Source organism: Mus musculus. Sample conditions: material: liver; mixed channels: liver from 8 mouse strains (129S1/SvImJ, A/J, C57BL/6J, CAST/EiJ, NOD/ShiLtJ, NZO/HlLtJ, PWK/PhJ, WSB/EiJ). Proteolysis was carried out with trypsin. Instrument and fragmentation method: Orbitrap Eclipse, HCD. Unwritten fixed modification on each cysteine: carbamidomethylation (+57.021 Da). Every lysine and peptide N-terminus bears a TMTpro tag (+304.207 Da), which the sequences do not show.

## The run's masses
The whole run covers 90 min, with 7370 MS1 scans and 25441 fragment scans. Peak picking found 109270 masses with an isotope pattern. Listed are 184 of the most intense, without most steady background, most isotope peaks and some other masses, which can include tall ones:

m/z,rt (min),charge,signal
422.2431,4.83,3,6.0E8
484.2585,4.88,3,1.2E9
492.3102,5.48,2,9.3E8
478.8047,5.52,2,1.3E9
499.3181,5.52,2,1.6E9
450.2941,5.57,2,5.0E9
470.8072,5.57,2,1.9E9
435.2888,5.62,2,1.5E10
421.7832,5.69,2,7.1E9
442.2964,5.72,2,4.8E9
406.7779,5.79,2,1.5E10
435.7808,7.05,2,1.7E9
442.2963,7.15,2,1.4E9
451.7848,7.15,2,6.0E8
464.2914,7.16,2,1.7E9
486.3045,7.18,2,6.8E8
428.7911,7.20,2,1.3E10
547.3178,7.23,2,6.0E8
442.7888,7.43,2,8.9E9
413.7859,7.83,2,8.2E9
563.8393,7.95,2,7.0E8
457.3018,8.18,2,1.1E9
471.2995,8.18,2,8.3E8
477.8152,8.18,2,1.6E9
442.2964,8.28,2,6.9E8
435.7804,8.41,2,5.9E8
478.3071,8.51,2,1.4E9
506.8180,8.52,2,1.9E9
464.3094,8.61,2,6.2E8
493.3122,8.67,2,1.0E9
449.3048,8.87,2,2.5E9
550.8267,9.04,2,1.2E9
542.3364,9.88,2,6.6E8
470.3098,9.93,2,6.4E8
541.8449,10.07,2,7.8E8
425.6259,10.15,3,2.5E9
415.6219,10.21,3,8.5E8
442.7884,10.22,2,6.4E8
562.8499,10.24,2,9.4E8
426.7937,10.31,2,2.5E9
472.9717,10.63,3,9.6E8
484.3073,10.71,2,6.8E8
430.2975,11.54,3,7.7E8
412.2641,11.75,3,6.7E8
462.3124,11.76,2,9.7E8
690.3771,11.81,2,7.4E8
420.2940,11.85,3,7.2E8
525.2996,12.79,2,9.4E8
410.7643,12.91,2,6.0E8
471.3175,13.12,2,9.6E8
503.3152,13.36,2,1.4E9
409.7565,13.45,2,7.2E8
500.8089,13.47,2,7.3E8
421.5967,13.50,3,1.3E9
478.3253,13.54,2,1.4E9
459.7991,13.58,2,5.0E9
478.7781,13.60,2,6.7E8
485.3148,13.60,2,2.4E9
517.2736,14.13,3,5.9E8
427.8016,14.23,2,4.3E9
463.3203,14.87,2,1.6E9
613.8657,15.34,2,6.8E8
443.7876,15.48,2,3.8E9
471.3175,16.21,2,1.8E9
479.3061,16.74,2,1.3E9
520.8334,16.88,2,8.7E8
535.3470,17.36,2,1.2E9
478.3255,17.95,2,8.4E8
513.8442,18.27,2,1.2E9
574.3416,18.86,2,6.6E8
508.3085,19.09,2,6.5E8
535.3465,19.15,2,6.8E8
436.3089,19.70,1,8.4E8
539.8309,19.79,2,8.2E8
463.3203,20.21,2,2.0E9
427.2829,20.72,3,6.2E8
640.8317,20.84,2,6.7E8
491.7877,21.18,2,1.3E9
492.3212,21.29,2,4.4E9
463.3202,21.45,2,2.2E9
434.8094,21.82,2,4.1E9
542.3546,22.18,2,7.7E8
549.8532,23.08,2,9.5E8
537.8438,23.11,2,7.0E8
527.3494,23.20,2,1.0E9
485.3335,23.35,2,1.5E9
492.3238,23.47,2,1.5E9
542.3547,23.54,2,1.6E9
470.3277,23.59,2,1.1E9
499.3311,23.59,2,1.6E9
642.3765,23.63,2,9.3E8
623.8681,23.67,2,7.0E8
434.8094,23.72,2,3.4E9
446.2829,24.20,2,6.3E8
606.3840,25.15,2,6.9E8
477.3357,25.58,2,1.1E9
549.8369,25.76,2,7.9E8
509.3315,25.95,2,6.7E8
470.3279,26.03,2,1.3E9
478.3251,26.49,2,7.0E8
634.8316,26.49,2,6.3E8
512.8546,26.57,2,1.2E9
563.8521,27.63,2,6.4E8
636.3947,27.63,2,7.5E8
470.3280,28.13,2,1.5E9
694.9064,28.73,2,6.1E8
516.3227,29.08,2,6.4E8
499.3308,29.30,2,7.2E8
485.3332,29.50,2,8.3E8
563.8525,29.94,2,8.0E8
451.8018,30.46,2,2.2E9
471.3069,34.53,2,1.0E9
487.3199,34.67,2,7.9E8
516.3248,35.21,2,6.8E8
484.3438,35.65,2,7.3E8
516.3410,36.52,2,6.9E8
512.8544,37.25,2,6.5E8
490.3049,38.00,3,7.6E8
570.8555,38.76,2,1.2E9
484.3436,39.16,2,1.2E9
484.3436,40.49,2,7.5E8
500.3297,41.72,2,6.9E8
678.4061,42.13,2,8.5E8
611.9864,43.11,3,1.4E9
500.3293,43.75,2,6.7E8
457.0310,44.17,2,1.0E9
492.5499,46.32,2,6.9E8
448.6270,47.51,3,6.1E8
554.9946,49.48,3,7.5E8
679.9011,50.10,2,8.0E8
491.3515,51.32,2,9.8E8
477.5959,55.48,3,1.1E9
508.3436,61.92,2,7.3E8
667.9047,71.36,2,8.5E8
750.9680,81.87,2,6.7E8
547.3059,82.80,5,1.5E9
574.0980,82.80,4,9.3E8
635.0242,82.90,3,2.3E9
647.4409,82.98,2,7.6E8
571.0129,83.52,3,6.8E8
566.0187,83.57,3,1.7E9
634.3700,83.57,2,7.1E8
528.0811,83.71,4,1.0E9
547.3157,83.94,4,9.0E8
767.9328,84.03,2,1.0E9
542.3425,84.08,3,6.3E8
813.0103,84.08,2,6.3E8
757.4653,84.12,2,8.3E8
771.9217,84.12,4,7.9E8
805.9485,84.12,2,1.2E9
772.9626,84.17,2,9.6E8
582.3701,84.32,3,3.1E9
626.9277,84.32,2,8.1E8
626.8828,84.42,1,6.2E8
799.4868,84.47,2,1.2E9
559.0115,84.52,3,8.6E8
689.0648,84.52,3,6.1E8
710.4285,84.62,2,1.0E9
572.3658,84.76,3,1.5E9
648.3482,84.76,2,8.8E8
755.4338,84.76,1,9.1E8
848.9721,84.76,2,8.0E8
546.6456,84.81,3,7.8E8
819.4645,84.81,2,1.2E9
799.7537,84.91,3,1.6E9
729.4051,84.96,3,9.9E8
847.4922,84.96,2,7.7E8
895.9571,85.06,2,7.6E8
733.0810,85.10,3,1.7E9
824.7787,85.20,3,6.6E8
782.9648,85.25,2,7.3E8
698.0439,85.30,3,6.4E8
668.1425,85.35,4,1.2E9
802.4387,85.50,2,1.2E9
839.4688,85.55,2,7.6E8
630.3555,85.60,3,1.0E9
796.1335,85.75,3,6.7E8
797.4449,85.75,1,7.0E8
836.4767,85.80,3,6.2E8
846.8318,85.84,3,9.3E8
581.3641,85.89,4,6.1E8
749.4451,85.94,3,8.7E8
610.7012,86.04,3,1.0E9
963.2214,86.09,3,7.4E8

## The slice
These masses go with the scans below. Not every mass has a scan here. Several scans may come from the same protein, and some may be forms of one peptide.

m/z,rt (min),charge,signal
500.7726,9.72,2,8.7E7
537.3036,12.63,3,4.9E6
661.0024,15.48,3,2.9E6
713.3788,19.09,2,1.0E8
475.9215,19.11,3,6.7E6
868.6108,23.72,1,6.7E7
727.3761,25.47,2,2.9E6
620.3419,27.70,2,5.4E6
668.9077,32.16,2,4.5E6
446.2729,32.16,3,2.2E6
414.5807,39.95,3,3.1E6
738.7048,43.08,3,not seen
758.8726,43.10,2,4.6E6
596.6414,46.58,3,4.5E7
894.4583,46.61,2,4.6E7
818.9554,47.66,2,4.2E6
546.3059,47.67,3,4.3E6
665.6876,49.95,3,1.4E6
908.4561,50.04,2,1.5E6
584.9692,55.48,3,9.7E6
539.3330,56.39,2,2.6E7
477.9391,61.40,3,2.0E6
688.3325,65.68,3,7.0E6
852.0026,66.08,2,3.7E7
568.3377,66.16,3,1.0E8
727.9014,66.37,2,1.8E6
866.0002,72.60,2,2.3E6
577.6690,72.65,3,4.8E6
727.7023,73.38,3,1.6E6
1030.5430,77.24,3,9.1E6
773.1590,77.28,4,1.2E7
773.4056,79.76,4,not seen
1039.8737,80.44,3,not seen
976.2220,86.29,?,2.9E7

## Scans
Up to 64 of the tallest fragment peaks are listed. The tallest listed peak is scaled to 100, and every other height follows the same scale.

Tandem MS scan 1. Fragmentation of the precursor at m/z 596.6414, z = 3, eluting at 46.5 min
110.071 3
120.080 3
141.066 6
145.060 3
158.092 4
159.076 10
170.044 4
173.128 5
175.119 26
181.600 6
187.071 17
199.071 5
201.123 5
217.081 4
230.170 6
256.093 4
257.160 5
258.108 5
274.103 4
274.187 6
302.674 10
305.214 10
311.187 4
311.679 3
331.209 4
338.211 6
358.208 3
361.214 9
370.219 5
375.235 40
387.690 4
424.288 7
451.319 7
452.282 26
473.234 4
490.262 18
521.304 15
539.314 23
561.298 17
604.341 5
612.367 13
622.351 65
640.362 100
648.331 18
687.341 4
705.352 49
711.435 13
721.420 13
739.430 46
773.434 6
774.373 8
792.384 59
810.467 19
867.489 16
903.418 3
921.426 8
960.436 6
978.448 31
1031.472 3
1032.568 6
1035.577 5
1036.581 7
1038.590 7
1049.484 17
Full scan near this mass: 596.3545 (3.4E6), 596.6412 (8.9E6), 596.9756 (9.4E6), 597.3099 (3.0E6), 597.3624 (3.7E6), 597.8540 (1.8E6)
Suggested sequence: FSTVAGESGSADTVR (confidence 99%)
From: a variant or close relative of Catalase (Cat, P24270)
Peak annotations: 120.080: Imm-F; 141.066: int(SA-H2O); 145.060: int(SG); 158.092: y1-NH3; 159.076: int(SA); 173.128: int(TV-CO); 175.119: y1; 187.071: int(GE); 199.071: int(ES-H2O); 201.123: int(TV); 217.081: int(ES); 256.093: int(GES-H2O); 257.160: y2-NH3; 258.108: int(AGE); 274.103: int(GES); 274.187: y2; 305.214: whole tag; 358.208: y3-NH3; 375.235: y3; 387.690: y8-H2O++; 424.288: a1; 452.282: b1; 473.234: y4-NH3; 490.262: y4; 521.304: b2-H2O; 539.314: b2; 561.298: y5; 612.367: a3; 622.351: b3-H2O; 640.362: b3; 648.331: y6; 687.341: y7-H2O; 705.352: y7; 711.435: a4; 721.420: b4-H2O; 739.430: b4; 774.373: y8-H2O; 792.384: y8; 810.467: b5; 867.489: b6; 903.418: y9-H2O; 921.426: y9; 960.436: y10-H2O; 978.448: y10; 1031.472: y11-H2O; 1049.484: y11

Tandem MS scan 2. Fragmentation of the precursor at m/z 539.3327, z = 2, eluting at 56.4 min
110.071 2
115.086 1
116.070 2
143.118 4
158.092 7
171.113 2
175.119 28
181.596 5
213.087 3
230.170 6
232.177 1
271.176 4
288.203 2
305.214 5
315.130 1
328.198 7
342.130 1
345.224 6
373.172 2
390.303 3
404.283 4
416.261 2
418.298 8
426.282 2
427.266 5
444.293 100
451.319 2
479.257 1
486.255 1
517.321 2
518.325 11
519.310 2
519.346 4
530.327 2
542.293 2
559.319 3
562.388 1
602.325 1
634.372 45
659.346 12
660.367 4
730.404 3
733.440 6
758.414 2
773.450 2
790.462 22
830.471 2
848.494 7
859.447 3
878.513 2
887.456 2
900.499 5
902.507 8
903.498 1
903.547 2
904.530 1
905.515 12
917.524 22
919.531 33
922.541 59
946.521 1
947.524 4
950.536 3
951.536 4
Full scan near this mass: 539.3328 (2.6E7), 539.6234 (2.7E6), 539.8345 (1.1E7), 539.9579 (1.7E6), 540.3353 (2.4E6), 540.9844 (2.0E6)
Suggested sequence: LTDVGIR (confidence 98%)
From: Long-chain specific acyl-CoA dehydrogenase, mitochondrial (Acadl, P51174) (or a close relative)
Peak annotations: 143.118: int(GI-CO); 158.092: y1-NH3; 171.113: int(GI); 175.119: y1; 271.176: y2-NH3; 288.203: y2; 305.214: whole tag; 328.198: y3-NH3; 345.224: y3; 373.172: int(TDVG); 390.303: a1; 418.298: b1; 426.282: y4-H2O; 427.266: y4-NH3; 444.293: y4; 519.346: b2; 530.327: parent-H2O++; 542.293: y5-NH3; 559.319: y5; 634.372: b3; 660.367: y6; 733.440: b4; 790.462: b5; 903.547: b6

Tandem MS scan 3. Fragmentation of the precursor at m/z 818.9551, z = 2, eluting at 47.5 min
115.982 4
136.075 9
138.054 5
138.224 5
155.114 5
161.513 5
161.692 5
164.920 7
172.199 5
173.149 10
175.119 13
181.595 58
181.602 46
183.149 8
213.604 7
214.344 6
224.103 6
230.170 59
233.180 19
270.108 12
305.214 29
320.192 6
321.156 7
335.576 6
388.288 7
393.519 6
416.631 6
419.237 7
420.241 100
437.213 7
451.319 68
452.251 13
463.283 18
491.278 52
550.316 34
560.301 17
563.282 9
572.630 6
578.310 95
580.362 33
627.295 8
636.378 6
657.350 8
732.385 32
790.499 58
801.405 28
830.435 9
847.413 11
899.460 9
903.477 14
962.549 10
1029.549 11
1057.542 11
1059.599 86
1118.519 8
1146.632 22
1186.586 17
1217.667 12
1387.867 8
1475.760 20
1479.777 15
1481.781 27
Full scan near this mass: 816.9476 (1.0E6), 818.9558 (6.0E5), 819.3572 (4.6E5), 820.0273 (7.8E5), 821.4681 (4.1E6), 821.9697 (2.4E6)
Suggested sequence: DASPGS(+27.99)PLEK (confidence 90%)
From: Hydroxymethylglutaryl-CoA synthase, mitochondrial (Hmgcs2, P54869)
Peak annotations: 270.108: int(PGS(+27.99)); 305.214: whole tag; 420.241: b1; 451.319: y1; 463.283: a2; 491.278: b2; 550.316: a3; 560.301: b3-H2O; 578.310: b3; 580.362: y2; 657.350: b4-H2O; 732.385: b5; 790.499: y4; 847.413: b6; 962.549: y6; 1029.549: a8; 1057.542: b8; 1059.599: y7; 1146.632: y8; 1186.586: b9; 1217.667: y9

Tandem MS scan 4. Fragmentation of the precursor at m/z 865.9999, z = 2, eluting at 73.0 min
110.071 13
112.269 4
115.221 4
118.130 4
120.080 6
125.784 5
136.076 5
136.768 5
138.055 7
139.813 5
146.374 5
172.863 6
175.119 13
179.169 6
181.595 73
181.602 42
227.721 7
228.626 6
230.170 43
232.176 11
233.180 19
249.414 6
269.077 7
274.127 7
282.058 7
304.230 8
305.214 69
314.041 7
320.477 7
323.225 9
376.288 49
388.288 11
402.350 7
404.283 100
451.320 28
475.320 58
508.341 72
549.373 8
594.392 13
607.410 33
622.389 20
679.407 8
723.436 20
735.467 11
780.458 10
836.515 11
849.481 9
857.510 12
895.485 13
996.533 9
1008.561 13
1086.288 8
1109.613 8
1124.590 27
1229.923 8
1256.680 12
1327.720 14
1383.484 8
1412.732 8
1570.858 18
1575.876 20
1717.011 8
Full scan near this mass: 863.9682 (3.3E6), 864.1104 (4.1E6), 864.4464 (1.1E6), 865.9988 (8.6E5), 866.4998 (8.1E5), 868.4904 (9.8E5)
Suggested sequence: VAFTGS(+27.99)TQVGK (confidence 85%)
From: Aldehyde dehydrogenase 1A1 (Aldh1a1, P24549)
Peak annotations: 120.080: Imm-F; 305.214: whole tag; 376.288: a1; 404.283: b1; 451.320: y1; 475.320: b2; 508.341: y2; 594.392: a3; 607.410: y3; 622.389: b3; 723.436: b4; 735.467: y4; 780.458: b5; 836.515: y5; 895.485: b6; 996.533: b7; 1008.561: y7; 1109.613: y8; 1124.590: b8; 1256.680: y9; 1327.720: y10

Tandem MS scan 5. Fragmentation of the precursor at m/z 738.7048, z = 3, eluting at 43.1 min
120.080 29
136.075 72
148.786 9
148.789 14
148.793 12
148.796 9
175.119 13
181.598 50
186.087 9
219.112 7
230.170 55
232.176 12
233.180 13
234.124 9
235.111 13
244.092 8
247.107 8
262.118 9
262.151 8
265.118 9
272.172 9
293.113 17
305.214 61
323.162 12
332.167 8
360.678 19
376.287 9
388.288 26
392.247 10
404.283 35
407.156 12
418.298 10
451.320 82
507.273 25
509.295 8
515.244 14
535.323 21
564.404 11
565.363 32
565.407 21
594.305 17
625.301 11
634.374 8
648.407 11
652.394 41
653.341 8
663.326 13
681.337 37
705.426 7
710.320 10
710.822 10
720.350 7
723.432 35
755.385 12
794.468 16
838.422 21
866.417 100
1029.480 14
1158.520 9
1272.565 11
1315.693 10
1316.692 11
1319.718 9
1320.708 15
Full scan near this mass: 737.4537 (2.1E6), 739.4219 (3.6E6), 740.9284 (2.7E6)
Suggested sequence: SDSSGQYENFAASNK selected as M+1 (confidence 99%)
From: Apolipoprotein B-100 (Apob, E9Q414)
Peak annotations: 120.080: Imm-F; 136.075: Imm-Y; 186.087: int(GQ); 219.112: int(FA); 234.124: int(NF-CO); 244.092: int(EN); 262.118: int(NF); 265.118: int(YE-CO); 293.113: int(YE); 305.214: whole tag; 392.247: b1; 407.156: int(YEN); 451.320: y1; 507.273: b2; 565.363: y2; 594.305: b3; 652.394: y3; 653.341: a4; 663.326: b4-H2O; 681.337: b4; 705.426: y4-H2O; 720.350: b5-H2O; 723.432: y4; 794.468: y5; 838.422: a6; 866.417: b6; 1029.480: b7; 1158.520: b8; 1272.565: b9

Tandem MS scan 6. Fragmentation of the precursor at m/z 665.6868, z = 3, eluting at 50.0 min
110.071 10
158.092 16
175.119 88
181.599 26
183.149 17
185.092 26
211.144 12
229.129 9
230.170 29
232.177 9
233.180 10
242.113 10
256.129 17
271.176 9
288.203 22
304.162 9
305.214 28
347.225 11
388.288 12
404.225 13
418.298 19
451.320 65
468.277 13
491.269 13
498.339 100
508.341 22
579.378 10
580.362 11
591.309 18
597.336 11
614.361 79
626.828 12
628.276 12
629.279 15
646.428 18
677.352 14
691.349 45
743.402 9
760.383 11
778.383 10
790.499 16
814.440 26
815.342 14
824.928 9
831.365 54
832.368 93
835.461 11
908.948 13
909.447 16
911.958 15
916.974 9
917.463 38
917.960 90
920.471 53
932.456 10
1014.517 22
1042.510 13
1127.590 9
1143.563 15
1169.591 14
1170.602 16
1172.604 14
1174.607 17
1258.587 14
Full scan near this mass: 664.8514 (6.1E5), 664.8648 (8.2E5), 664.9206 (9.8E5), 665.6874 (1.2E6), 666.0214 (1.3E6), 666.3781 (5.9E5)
Suggested sequence: YLRDEAEAEPLGTAR (confidence 99%)
From: Polyprenol dehydrogenase (Dhrsx, Q8VBZ0)
Peak annotations: 158.092: y1-NH3; 175.119: y1; 229.129: y2-NH3; 305.214: whole tag; 404.225: y4; 468.277: b1; 491.269: b5++; 591.309: b7++; 597.336: y6-NH3; 614.361: y6; 626.828: b8++; 691.349: b9++; 743.402: y7; 814.440: y8; 824.928: b12++; 835.461: b4-NH3; 1014.517: y10; 1143.563: y11; 1258.587: y12

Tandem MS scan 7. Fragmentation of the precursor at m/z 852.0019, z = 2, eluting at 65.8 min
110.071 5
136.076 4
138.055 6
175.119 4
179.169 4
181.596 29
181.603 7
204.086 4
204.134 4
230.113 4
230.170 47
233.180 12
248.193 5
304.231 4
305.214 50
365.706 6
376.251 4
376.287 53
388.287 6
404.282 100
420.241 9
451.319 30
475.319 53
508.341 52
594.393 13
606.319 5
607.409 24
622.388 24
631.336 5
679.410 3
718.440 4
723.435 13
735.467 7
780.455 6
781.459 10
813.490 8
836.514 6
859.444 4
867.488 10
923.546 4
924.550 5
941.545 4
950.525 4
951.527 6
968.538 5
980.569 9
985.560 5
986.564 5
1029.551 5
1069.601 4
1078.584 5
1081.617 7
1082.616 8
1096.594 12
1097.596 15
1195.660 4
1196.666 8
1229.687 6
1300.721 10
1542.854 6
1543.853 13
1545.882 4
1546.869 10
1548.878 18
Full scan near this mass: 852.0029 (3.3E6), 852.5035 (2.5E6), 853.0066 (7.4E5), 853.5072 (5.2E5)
Compared with scan 4, this peptide measures about 28.00 Da lighter. The peaks in common include that scan's b3, b4, b5, y1, y2, y3, y4 and y5. Shifted by that mass: scan 4's b6 to 867.488, b7 to 968.538, b8 to 1096.594, y7 to 980.569, y8 to 1081.617.
Suggested sequence: VAFTGSTQVGK (confidence 99%)
From: Aldehyde dehydrogenase 1A1 (Aldh1a1, P24549)
Peak annotations: 230.113: int(TQ); 305.214: whole tag; 376.287: a1; 404.282: b1; 451.319: y1; 475.319: b2; 508.341: y2; 594.393: a3; 607.409: y3; 622.388: b3; 718.440: y4-NH3; 723.435: b4; 735.467: y4; 780.455: b5; 836.514: y5; 867.488: b6; 923.546: y6; 950.525: b7-H2O; 968.538: b7; 980.569: y7; 1078.584: b8-H2O; 1081.617: y8; 1082.616: y8 iso1; 1096.594: b8; 1097.596: b8 iso1; 1195.660: b9

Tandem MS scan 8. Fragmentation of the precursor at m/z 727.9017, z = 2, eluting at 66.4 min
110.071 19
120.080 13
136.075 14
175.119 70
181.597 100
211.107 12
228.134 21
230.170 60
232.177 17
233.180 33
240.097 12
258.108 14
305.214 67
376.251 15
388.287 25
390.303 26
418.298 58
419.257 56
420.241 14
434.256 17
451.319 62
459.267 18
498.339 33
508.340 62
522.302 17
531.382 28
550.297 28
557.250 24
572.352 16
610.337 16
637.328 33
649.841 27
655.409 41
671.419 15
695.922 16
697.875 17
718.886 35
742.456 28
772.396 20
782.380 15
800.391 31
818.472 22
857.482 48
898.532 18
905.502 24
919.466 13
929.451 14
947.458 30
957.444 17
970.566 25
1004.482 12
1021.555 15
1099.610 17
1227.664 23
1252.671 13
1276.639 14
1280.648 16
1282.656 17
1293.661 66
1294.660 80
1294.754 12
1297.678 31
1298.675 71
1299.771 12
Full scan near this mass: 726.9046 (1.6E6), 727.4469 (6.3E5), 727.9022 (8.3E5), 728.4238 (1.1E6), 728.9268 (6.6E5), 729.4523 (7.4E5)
Suggested sequence: NMSYFGK (confidence 99%)
From: Sarcosine dehydrogenase, mitochondrial (Sardh, Q99LB7)
Peak annotations: 120.080: Imm-F; 136.075: Imm-Y; 305.214: whole tag; 419.257: b1; 451.319: y1; 508.340: y2; 522.302: a2; 550.297: b2; 637.328: b3; 655.409: y3; 772.396: a4; 782.380: b4-H2O; 800.391: b4; 818.472: y4; 905.502: y5; 919.466: a5; 929.451: b5-H2O; 947.458: b5; 1004.482: b6

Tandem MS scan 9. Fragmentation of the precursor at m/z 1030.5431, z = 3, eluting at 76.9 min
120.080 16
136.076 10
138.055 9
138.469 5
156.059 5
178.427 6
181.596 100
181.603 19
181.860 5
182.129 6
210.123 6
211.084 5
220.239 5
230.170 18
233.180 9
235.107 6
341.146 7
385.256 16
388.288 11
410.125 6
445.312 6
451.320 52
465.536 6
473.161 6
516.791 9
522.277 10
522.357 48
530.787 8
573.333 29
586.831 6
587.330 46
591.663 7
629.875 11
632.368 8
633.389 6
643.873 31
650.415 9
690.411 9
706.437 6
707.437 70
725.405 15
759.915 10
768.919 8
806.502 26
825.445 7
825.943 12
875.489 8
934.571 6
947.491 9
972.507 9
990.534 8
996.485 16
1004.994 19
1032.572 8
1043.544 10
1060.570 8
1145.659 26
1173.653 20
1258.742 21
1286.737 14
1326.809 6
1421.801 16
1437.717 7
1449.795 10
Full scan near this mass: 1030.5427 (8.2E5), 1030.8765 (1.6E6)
Suggested sequence: TSRPENAIIYSNNEDFQVGQAK (confidence 99%)
From: Transketolase (Tkt, P40142)
Peak annotations: 120.080: Imm-F; 136.076: Imm-Y; 341.146: int(PEN); 451.320: y1; 473.161: int(NNED); 522.277: b7-NH3++; 522.357: y2; 530.787: b7++; 587.330: b8++; 632.368: b3-NH3; 633.389: y3-NH3; 643.873: b9++; 650.415: y3; 690.411: y4-NH3; 707.437: y4; 725.405: b10++; 759.915: b11-H2O++; 768.919: b11++; 806.502: y5; 825.943: b12++; 875.489: b5; 934.571: y6; 947.491: b14++; 972.507: b6-NH3; 996.485: b15-NH3++; 1004.994: b15++; 1032.572: a7; 1043.544: b7-NH3; 1060.570: b7; 1145.659: a8; 1173.653: b8; 1258.742: a9; 1286.737: b9; 1421.801: a10; 1449.795: b10

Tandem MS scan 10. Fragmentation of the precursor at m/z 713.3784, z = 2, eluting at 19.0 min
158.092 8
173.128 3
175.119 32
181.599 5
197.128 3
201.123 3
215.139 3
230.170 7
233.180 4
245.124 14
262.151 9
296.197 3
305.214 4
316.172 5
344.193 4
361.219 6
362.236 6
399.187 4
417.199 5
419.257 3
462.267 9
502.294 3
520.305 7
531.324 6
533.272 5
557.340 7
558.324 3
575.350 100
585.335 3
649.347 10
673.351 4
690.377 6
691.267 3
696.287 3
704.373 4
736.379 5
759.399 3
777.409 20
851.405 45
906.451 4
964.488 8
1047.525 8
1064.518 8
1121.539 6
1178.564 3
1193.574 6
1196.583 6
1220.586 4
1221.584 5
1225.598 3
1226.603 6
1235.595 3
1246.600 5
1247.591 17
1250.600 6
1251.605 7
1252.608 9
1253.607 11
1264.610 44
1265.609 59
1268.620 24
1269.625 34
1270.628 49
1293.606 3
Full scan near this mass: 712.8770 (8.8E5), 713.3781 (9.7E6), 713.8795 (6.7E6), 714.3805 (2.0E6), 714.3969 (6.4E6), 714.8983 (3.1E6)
Suggested sequence: GGTESDLTVSR (confidence 99%)
From: Sarcosine dehydrogenase, mitochondrial (Sardh, Q99LB7)
Peak annotations: 158.092: y1-NH3; 173.128: int(TV-CO); 175.119: y1; 197.128: int(LT-H2O); 201.123: int(TV); 215.139: int(LT); 245.124: y2-NH3; 262.151: y2; 305.214: whole tag; 344.193: y3-NH3; 361.219: y3; 362.236: b1; 417.199: int(SDLT); 419.257: b2; 462.267: y4; 502.294: b3-H2O; 520.305: b3; 557.340: y5-H2O; 558.324: y5-NH3; 575.350: y5; 649.347: b4; 673.351: y6-NH3; 690.377: y6; 704.373: parent-H2O++; 736.379: b5; 759.399: y7-H2O; 777.409: y7; 851.405: b6; 906.451: y8; 964.488: b7; 1047.525: b8-H2O; 1064.518: y10

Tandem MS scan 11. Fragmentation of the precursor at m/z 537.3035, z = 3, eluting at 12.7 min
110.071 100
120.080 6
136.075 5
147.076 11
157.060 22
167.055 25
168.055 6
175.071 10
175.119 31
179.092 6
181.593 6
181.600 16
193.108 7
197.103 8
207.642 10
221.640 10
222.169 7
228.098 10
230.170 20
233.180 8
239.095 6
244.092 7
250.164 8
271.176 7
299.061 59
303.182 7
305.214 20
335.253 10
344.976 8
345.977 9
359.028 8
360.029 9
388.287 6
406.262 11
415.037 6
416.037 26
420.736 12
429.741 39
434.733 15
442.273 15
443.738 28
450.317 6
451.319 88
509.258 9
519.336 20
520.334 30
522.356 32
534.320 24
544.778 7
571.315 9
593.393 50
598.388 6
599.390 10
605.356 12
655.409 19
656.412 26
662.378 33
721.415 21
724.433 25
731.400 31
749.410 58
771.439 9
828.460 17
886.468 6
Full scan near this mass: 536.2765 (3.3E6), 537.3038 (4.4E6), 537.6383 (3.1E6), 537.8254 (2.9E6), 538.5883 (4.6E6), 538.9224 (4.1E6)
Suggested sequence: TQAGSHMAAK (confidence 99%)
From: Catalase (Cat, P24270)
Peak annotations: 110.071: Imm-H; 305.214: whole tag; 406.262: b1; 434.733: b6-H2O++; 443.738: b6++; 451.319: y1; 509.258: b7++; 522.356: y2; 534.320: b2; 544.778: b8++; 593.393: y3; 605.356: b3; 662.378: b4; 721.415: a5; 724.433: y4; 731.400: b5-H2O; 749.410: b5; 886.468: b6

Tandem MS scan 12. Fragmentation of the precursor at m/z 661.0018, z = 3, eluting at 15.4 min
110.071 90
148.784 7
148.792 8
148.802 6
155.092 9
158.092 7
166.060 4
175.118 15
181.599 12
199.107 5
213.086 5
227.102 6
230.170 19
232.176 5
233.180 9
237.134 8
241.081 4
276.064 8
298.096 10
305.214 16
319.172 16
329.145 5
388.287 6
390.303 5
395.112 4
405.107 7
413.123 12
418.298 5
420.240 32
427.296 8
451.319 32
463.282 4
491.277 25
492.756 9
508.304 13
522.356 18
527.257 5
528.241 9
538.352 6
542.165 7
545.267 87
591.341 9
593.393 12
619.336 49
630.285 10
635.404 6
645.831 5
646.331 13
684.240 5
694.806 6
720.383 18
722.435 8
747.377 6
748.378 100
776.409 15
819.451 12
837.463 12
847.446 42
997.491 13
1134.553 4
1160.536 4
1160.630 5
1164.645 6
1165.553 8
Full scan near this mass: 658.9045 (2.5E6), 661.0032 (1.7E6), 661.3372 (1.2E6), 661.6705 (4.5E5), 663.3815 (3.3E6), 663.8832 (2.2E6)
Suggested sequence: DAQEVHCDEAAK (confidence 99%)
From: Biotinidase (Btd, Q8CIF4)
Peak annotations: 110.071: Imm-H; 237.134: int(VH); 276.064: int(CD); 298.096: int(HC); 305.214: whole tag; 329.145: int(AQE); 405.107: int(CDE); 413.123: int(HCD); 420.240: b1; 451.319: y1; 463.282: a2; 491.277: b2; 492.756: b6++; 522.356: y2; 542.165: int(HCDE); 591.341: a3; 593.393: y3; 619.336: b3; 630.285: b8++; 694.806: b9++; 720.383: a4; 722.435: y4; 748.378: b4; 819.451: y5-H2O; 837.463: y5; 847.446: b5; 997.491: y6; 1134.553: y7

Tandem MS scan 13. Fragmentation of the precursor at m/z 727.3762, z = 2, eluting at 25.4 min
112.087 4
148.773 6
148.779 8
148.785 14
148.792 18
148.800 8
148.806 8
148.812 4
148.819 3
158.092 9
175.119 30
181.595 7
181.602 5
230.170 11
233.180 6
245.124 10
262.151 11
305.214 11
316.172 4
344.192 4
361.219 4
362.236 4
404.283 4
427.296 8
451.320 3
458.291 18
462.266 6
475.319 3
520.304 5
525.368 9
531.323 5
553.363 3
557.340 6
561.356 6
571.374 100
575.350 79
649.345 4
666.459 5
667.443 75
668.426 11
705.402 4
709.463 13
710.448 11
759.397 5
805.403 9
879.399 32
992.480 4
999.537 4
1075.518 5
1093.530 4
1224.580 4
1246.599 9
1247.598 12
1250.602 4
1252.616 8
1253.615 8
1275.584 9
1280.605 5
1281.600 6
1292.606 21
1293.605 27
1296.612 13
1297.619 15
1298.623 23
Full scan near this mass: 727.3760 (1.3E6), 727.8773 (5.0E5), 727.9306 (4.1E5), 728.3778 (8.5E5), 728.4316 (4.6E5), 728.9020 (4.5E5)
Compared with scan 10, this peptide measures about 28.00 Da heavier. Shared peaks include scan 10's b1, b3, b4, y1, y2, y3, y4 and y5. Moved by the same mass: that scan's b6 to 879.399, b7 to 992.480, y7 to 805.403.
Suggested sequence: GGTES(+27.99)DLTVSR (confidence 90%)
From: Sarcosine dehydrogenase, mitochondrial (Sardh, Q99LB7)
Peak annotations: 112.087: Imm-R-NH3; 158.092: y1-NH3; 175.119: y1; 245.124: y2-NH3; 262.151: y2; 305.214: whole tag; 344.192: y3-NH3; 361.219: y3; 362.236: b1; 462.266: y4; 520.304: b3; 557.340: y5-H2O; 575.350: y5; 649.345: b4; 805.403: y7; 879.399: b6; 992.480: b7; 1075.518: b8-H2O; 1093.530: b8

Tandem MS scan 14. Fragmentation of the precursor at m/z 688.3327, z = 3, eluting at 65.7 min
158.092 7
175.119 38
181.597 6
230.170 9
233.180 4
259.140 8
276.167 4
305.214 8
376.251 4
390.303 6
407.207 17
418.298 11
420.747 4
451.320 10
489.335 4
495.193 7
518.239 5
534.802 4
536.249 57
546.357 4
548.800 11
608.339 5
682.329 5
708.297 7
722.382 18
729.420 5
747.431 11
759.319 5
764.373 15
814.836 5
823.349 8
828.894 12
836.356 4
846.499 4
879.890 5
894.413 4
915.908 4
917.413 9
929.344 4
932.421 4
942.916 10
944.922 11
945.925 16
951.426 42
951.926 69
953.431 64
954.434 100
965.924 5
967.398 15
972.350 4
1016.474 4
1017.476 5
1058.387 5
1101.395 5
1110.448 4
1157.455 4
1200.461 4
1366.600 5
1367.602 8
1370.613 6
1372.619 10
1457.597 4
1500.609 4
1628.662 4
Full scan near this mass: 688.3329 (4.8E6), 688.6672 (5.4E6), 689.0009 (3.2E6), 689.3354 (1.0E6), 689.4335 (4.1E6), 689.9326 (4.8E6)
Suggested sequence: IQGGSVVEMQGDEMTR with a sodium ion in place of a proton (+21.982 Da) (unlocalised) (confidence 90%)
From: Isocitrate dehydrogenase [NADP] cytoplasmic (Idh1, O88844)
Peak annotations: 158.092: y1-NH3; 175.119: y1; 259.140: y2-NH3; 276.167: y2; 305.214: whole tag; 390.303: a1; 407.207: y3; 418.298: b1; 518.239: y4-H2O; 536.249: y4; 546.357: b2; 682.329: parent-H2O+++; 708.297: y6; 729.420: b5-H2O; 747.431: b5; 759.319: y14++; 814.836: y15-NH3++; 823.349: y15++; 836.356: y7; 846.499: b6; 967.398: y8; 1101.395: y9-NH3; 1200.461: y10-NH3; 1500.609: y14-NH3; 1628.662: y15-NH3

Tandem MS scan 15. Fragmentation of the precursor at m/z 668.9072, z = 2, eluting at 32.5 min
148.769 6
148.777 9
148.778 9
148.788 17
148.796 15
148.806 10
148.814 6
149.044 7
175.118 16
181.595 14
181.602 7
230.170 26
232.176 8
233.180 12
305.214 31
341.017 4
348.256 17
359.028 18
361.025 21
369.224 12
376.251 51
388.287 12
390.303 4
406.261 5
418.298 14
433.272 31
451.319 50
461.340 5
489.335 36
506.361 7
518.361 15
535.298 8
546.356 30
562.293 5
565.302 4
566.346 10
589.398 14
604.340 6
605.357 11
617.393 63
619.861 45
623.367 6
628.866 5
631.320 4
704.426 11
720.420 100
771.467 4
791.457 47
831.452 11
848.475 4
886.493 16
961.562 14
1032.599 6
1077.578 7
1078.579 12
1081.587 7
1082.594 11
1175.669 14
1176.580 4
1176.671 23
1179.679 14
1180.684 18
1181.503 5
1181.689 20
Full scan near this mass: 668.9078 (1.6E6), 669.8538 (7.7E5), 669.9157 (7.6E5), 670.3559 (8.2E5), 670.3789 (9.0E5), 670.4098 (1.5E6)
Suggested sequence: AGIPQDK (confidence 99%)
From: Solute carrier family 2, facilitated glucose transporter member 9 (Slc2a9, Q3T9X0)
Peak annotations: 305.214: whole tag; 348.256: a1; 376.251: b1; 433.272: b2; 451.319: y1; 518.361: a3; 546.356: b3; 566.346: y2; 771.467: b5; 791.457: y4; 886.493: b6; 961.562: y6

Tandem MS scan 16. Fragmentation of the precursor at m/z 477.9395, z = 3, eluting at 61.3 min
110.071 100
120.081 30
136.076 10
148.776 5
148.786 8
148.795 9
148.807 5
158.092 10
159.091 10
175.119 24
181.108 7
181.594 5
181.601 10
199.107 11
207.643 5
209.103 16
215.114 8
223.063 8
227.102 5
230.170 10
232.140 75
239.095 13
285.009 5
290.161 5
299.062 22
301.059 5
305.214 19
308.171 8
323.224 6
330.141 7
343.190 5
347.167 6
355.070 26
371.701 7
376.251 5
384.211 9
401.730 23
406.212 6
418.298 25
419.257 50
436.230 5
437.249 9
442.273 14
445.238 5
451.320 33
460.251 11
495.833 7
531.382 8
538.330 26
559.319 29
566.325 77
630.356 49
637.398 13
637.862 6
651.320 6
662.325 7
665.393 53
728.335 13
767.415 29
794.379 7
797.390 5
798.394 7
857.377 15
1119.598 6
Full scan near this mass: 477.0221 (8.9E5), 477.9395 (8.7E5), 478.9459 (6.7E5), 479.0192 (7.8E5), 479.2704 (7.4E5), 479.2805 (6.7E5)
Suggested sequence: NFVHAVIDGR (confidence 99%)
From: Thymidine phosphorylase (Tymp, Q99N42)
Peak annotations: 110.071: Imm-H; 120.081: Imm-F; 158.092: y1-NH3; 175.119: y1; 181.108: int(HA-CO); 209.103: int(HA); 215.114: y2-NH3; 232.140: y2; 305.214: whole tag; 308.171: int(VHA); 330.141: y3-NH3; 347.167: y3; 384.211: y7++; 401.730: b4++; 419.257: b1; 437.249: b5++; 460.251: y4; 538.330: a2; 559.319: y5; 566.325: b2; 630.356: y6; 637.398: a3; 665.393: b3; 767.415: y7

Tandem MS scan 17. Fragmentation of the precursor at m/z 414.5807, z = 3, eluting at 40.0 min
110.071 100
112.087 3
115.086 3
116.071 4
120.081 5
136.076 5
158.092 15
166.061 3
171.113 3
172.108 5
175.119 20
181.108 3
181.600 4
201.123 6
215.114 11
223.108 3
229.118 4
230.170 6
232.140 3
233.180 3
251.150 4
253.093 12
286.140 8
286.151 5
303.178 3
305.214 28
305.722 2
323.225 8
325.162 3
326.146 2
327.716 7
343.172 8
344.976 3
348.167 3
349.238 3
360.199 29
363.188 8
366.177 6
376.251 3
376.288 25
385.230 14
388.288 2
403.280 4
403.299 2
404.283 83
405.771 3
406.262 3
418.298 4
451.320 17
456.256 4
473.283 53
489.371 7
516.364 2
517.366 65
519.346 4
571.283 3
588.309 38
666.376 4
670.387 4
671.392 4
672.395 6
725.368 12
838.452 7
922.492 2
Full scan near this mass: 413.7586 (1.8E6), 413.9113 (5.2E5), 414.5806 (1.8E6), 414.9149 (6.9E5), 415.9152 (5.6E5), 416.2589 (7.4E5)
Suggested sequence: VLHDLGAGR (confidence 99%)
From: Thymidine phosphorylase (Tymp, Q99N42)
Peak annotations: 110.071: Imm-H; 112.087: Imm-R-NH3; 158.092: y1-NH3; 171.113: int(LG); 175.119: y1; 201.123: int(DL-CO); 215.114: y2-NH3; 229.118: int(DL); 232.140: y2; 251.150: int(LH); 253.093: int(HD); 286.140: int(DLG); 286.151: y3-NH3; 303.178: y3; 305.214: whole tag; 327.716: b3++; 343.172: y4-NH3; 360.199: y4; 363.188: y7++; 366.177: int(LHD); 376.288: a1; 385.230: b4++; 404.283: b1; 456.256: y5-NH3; 473.283: y5; 489.371: a2; 517.366: b2; 571.283: y6-NH3; 588.309: y6; 725.368: y7; 838.452: y8

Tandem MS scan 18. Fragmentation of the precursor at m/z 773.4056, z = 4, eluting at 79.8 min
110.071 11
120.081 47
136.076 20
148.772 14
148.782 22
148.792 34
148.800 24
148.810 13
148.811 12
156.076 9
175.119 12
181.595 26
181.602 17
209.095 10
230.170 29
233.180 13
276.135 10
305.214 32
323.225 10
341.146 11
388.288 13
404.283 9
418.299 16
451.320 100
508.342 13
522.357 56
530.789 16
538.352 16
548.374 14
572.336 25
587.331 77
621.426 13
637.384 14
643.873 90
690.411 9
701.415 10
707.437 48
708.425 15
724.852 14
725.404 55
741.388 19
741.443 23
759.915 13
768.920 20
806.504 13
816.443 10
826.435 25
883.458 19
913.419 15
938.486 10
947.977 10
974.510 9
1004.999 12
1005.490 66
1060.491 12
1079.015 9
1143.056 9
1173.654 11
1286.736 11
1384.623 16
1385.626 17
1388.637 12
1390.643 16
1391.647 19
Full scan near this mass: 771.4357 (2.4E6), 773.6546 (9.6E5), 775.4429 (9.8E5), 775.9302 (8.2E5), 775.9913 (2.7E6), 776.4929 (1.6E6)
Relative to scan 9, this peptide measures about 0.99 Da heavier. The peaks in common include scan 9's b9, b9++, b10++, b11++, y1, y2, y4 and y5. Shifted by that mass, divided by the ion's charge: scan 9's b12++ to 826.435, b14++ to 947.977, b15++ to 1005.490.
Suggested sequence: TSRPENAIIYSN(+0.98)NEDFQVGQAK (confidence 80%); TSRPENAIIYSNN(+0.98)EDFQVGQAK (confidence 15%)
From: Transketolase (Tkt, P40142)
Peak annotations, taking the likeliest candidate: 120.081: Imm-F; 136.076: Imm-Y; 276.135: int(FQ); 305.214: whole tag; 341.146: int(PEN); 451.320: y1; 522.357: y2; 530.789: b7++; 587.331: b8++; 643.873: b9++; 690.411: y4-NH3; 707.437: y4; 725.404: b10++; 759.915: b11-H2O++; 768.920: b11++; 806.504: y5; 826.435: b12++; 883.458: b13++; 947.977: b14++; 1005.490: b15++; 1079.015: b16++; 1143.056: b17++; 1173.654: b8; 1286.736: b9

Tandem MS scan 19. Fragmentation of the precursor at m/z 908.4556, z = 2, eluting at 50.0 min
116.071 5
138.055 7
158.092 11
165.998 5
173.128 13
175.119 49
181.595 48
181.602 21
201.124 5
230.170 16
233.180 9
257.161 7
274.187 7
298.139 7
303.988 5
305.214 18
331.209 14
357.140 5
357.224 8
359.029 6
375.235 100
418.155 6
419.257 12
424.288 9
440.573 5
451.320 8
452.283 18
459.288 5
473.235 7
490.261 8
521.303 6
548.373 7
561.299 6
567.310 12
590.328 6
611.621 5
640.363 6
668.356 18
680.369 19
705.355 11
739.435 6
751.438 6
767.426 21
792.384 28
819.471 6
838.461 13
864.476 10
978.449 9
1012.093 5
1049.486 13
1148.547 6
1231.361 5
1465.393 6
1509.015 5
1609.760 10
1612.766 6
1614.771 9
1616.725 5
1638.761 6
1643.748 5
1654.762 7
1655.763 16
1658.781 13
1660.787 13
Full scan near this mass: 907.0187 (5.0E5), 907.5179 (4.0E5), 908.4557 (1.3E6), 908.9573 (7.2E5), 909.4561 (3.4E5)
Against scan 1, the neutral mass is about 27.99 Da heavier. Recurring here: scan 1's y2, y3, y4, y5, y7, y8, y10 and y11. Moved by the same mass: that scan's b2 to 567.310, b3 to 668.356, b4 to 767.426, b5 to 838.461.
Suggested sequence: FS(+27.99)TVAGESGSADTVR (confidence 75%); FST(+27.99)VAGESGSADTVR (confidence 15%)
From: a variant or close relative of Catalase (Cat, P24270)
Peak annotations, taking the likeliest candidate: 158.092: y1-NH3; 173.128: int(TV-CO); 175.119: y1; 201.124: int(TV); 257.161: y2-NH3; 274.187: y2; 305.214: whole tag; 357.224: y3-H2O; 375.235: y3; 424.288: a1; 452.283: b1; 473.235: y4-NH3; 490.261: y4; 561.299: y5; 567.310: b2; 640.363: a3; 668.356: b3; 705.355: y7; 739.435: a4; 767.426: b4; 792.384: y8; 838.461: b5; 978.449: y10; 1049.486: y11; 1148.547: y12

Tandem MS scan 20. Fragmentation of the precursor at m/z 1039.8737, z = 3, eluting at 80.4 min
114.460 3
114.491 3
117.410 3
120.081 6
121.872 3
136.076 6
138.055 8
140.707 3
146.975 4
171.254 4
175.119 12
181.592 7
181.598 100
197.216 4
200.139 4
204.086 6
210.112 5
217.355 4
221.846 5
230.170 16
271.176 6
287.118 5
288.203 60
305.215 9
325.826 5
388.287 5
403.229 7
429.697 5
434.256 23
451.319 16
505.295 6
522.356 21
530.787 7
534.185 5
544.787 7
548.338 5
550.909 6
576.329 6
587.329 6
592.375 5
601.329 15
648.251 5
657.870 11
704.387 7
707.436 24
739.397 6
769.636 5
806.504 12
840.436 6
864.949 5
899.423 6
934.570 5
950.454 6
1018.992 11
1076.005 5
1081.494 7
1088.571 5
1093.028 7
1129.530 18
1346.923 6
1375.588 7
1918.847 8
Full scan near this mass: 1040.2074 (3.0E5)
Against scan 9, the neutral mass is about 27.99 Da heavier. Shared peaks include that scan's y1, y2, y4, y5 and y6. Shifted by that mass, divided by the ion's charge: that scan's b7 to 1088.571, b7++ to 544.787, b8++ to 601.329, b9++ to 657.870, b10++ to 739.397.
Suggested sequence: T(+27.99)SRPENAIIYSNNEDFQVGQAK (confidence 80%); TS(+27.99)RPENAIIYSNNEDFQVGQAK (confidence 10%)
From: Transketolase (Tkt, P40142)
Peak annotations, taking the likeliest candidate: 120.081: Imm-F; 136.076: Imm-Y; 305.215: whole tag; 434.256: b1; 451.319: y1; 522.356: y2; 544.787: b7++; 601.329: b8++; 657.870: b9++; 707.436: y4; 739.397: b10++; 806.504: y5; 934.570: y6; 1018.992: b15++; 1088.571: b7

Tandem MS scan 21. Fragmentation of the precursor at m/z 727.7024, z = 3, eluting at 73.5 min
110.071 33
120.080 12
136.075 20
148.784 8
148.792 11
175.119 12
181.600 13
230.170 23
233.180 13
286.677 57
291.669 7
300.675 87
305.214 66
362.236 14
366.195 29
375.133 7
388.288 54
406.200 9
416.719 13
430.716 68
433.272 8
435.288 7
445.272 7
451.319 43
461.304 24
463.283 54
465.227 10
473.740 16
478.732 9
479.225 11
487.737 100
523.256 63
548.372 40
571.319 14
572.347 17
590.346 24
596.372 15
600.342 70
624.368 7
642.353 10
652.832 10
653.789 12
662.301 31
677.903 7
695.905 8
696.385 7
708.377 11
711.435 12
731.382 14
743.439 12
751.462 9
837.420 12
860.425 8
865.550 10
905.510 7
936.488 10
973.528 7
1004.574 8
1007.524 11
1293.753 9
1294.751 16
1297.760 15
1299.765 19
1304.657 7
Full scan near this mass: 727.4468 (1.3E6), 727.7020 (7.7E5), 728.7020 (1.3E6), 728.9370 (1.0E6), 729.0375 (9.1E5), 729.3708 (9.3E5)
Suggested sequence: GTHMENAYDFYKP (confidence 99%)
From: Hydroxymethylglutaryl-CoA synthase, mitochondrial (Hmgcs2, P54869)
Peak annotations: 110.071: Imm-H; 120.080: Imm-F; 136.075: Imm-Y; 291.669: b3-H2O++; 300.675: b3++; 305.214: whole tag; 362.236: b1; 366.195: b4++; 375.133: int(MEN); 430.716: b5++; 435.288: a2; 445.272: b2-H2O; 463.283: b2; 478.732: b6-H2O++; 479.225: b6-NH3++; 487.737: b6++; 523.256: b7++; 548.372: y2; 572.347: a3; 596.372: int(YK); 600.342: b3; 652.832: y8-NH3++; 653.789: b9-NH3++; 662.301: b9++; 711.435: y3; 731.382: b4; 743.439: int(FYK); 860.425: b5; 973.528: y5; 1304.657: y8-NH3

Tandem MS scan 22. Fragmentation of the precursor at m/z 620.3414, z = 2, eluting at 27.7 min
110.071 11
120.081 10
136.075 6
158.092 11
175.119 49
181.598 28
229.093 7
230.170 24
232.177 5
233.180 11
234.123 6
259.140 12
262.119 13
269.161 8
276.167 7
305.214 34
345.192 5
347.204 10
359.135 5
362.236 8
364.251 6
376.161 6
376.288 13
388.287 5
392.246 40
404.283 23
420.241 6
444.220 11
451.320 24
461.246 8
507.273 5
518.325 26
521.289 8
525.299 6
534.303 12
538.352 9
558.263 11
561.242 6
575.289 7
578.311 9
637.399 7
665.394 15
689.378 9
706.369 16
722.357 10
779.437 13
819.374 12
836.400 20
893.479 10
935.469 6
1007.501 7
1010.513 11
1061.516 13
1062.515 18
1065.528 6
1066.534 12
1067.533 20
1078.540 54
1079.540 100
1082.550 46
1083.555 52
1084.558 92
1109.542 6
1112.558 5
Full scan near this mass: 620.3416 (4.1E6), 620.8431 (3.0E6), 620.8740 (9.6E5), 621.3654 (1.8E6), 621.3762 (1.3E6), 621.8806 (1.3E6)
Suggested sequence: VNFNNATR (confidence 99%)
From: Gamma-butyrobetaine dioxygenase (Bbox1, Q924Y0)
Peak annotations: 120.081: Imm-F; 158.092: y1-NH3; 175.119: y1; 259.140: y2-NH3; 276.167: y2; 305.214: whole tag; 347.204: y3; 376.161: int(NFN); 376.288: a1; 404.283: b1; 444.220: y4-NH3; 461.246: y4; 518.325: b2; 558.263: y5-NH3; 575.289: y5; 637.399: a3; 665.394: b3; 722.357: y6; 779.437: b4; 819.374: y7-NH3; 836.400: y7; 893.479: b5

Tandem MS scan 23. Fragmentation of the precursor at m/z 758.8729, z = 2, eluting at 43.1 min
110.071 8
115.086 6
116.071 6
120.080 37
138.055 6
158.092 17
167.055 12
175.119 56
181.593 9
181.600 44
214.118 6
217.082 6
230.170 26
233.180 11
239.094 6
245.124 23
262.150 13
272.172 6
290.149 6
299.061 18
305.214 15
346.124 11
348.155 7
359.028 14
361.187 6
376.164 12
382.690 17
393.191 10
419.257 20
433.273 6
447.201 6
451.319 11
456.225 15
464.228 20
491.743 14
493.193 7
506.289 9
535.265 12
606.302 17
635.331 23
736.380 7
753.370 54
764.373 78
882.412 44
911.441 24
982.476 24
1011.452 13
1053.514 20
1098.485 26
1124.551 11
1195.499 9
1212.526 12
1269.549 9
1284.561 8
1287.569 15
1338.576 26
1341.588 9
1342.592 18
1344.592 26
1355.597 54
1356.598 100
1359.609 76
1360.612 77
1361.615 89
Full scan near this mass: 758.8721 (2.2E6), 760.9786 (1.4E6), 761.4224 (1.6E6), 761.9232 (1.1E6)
Suggested sequence: NSEEFAAAMSR (confidence 99%)
From: Apolipoprotein B-100 (Apob, E9Q414)
Peak annotations: 120.080: Imm-F; 158.092: y1-NH3; 175.119: y1; 214.118: int(AAA); 217.082: int(SE); 245.124: y2-NH3; 262.150: y2; 290.149: int(FAA); 305.214: whole tag; 346.124: int(SEE); 348.155: int(EFA); 361.187: int(FAAA); 376.164: y3-NH3; 393.191: y3; 419.257: b1; 447.201: y4-NH3; 464.228: y4; 493.193: int(SEEF); 506.289: b2; 535.265: y5; 606.302: y6; 635.331: b3; 736.380: a4; 753.370: y7; 764.373: b4; 882.412: y8; 911.441: b5; 982.476: b6; 1011.452: y9; 1053.514: b7; 1098.485: y10; 1124.551: b8

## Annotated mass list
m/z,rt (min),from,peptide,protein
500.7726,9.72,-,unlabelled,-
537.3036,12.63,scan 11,TQAGSHMAAK,Cat
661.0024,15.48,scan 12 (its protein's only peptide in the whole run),DAQEVHCDEAAK,Btd (rests on one peptide)
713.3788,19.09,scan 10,GGTESDLTVSR,Sardh
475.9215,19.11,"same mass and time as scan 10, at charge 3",GGTESDLTVSR,Sardh
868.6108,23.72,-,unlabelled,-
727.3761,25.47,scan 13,GGTES(+27.99)DLTVSR,Sardh
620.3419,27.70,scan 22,VNFNNATR,Bbox1
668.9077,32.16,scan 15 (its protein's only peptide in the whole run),AGIPQDK,Slc2a9 (rests on one peptide)
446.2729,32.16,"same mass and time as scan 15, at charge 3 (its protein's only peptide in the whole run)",AGIPQDK,Slc2a9 (rests on one peptide)
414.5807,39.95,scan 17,VLHDLGAGR,Tymp
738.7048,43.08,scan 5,SDSSGQYENFAASNK selected as M+1,Apob
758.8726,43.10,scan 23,NSEEFAAAMSR,Apob
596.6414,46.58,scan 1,FSTVAGESGSADTVR,a variant or close relative of Cat
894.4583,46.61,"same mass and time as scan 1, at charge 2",FSTVAGESGSADTVR,a variant or close relative of Cat
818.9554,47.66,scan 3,DASPGS(+27.99)PLEK,Hmgcs2
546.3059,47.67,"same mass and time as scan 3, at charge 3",DASPGS(+27.99)PLEK,Hmgcs2
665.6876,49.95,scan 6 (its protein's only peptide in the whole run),YLRDEAEAEPLGTAR,Dhrsx (rests on one peptide)
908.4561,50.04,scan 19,FS(+27.99)TVAGESGSADTVR (site uncertain),a variant or close relative of Cat
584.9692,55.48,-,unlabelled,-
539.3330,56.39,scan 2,LTDVGIR,Acadl (or a close relative)
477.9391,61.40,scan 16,NFVHAVIDGR,Tymp
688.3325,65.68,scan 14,IQGGSVVEMQGDEMTR with a sodium ion in place of a proton (+21.982 Da); the site is not settled,Idh1
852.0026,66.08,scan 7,VAFTGSTQVGK,Aldh1a1
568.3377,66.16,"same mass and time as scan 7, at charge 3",VAFTGSTQVGK,Aldh1a1
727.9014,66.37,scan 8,NMSYFGK,Sardh
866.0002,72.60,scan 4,VAFTGS(+27.99)TQVGK,Aldh1a1
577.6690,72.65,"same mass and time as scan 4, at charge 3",VAFTGS(+27.99)TQVGK,Aldh1a1
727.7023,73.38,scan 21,GTHMENAYDFYKP,Hmgcs2
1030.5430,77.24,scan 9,TSRPENAIIYSNNEDFQVGQAK,Tkt
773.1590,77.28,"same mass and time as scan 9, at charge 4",TSRPENAIIYSNNEDFQVGQAK,Tkt
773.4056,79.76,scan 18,TSRPENAIIYSN(+0.98)NEDFQVGQAK (site uncertain),Tkt
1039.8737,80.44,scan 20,T(+27.99)SRPENAIIYSNNEDFQVGQAK (site uncertain),Tkt
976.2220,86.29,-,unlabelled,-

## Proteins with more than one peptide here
- Scans 1, 11 and 19: 2 peptides of Catalase (Cat, P24270) or of its close relatives.
- Scans 3 and 21: 2 peptides of Hydroxymethylglutaryl-CoA synthase, mitochondrial (Hmgcs2, P54869). These scans cover residues 232-244 and 428-437 of its 508 residues.
- Scans 5 and 23: 2 peptides of Apolipoprotein B-100 (Apob, E9Q414). These scans cover residues 118-128 and 1572-1586 of its 4505 residues.
- Scans 8, 10 and 13: 2 peptides of Sarcosine dehydrogenase, mitochondrial (Sardh, Q99LB7). These scans cover residues 573-579 and 616-626 of its 919 residues.
- Scans 16 and 17: 2 peptides of Thymidine phosphorylase (Tymp, Q99N42). These scans cover residues 42-51 and 386-394 of its 471 residues.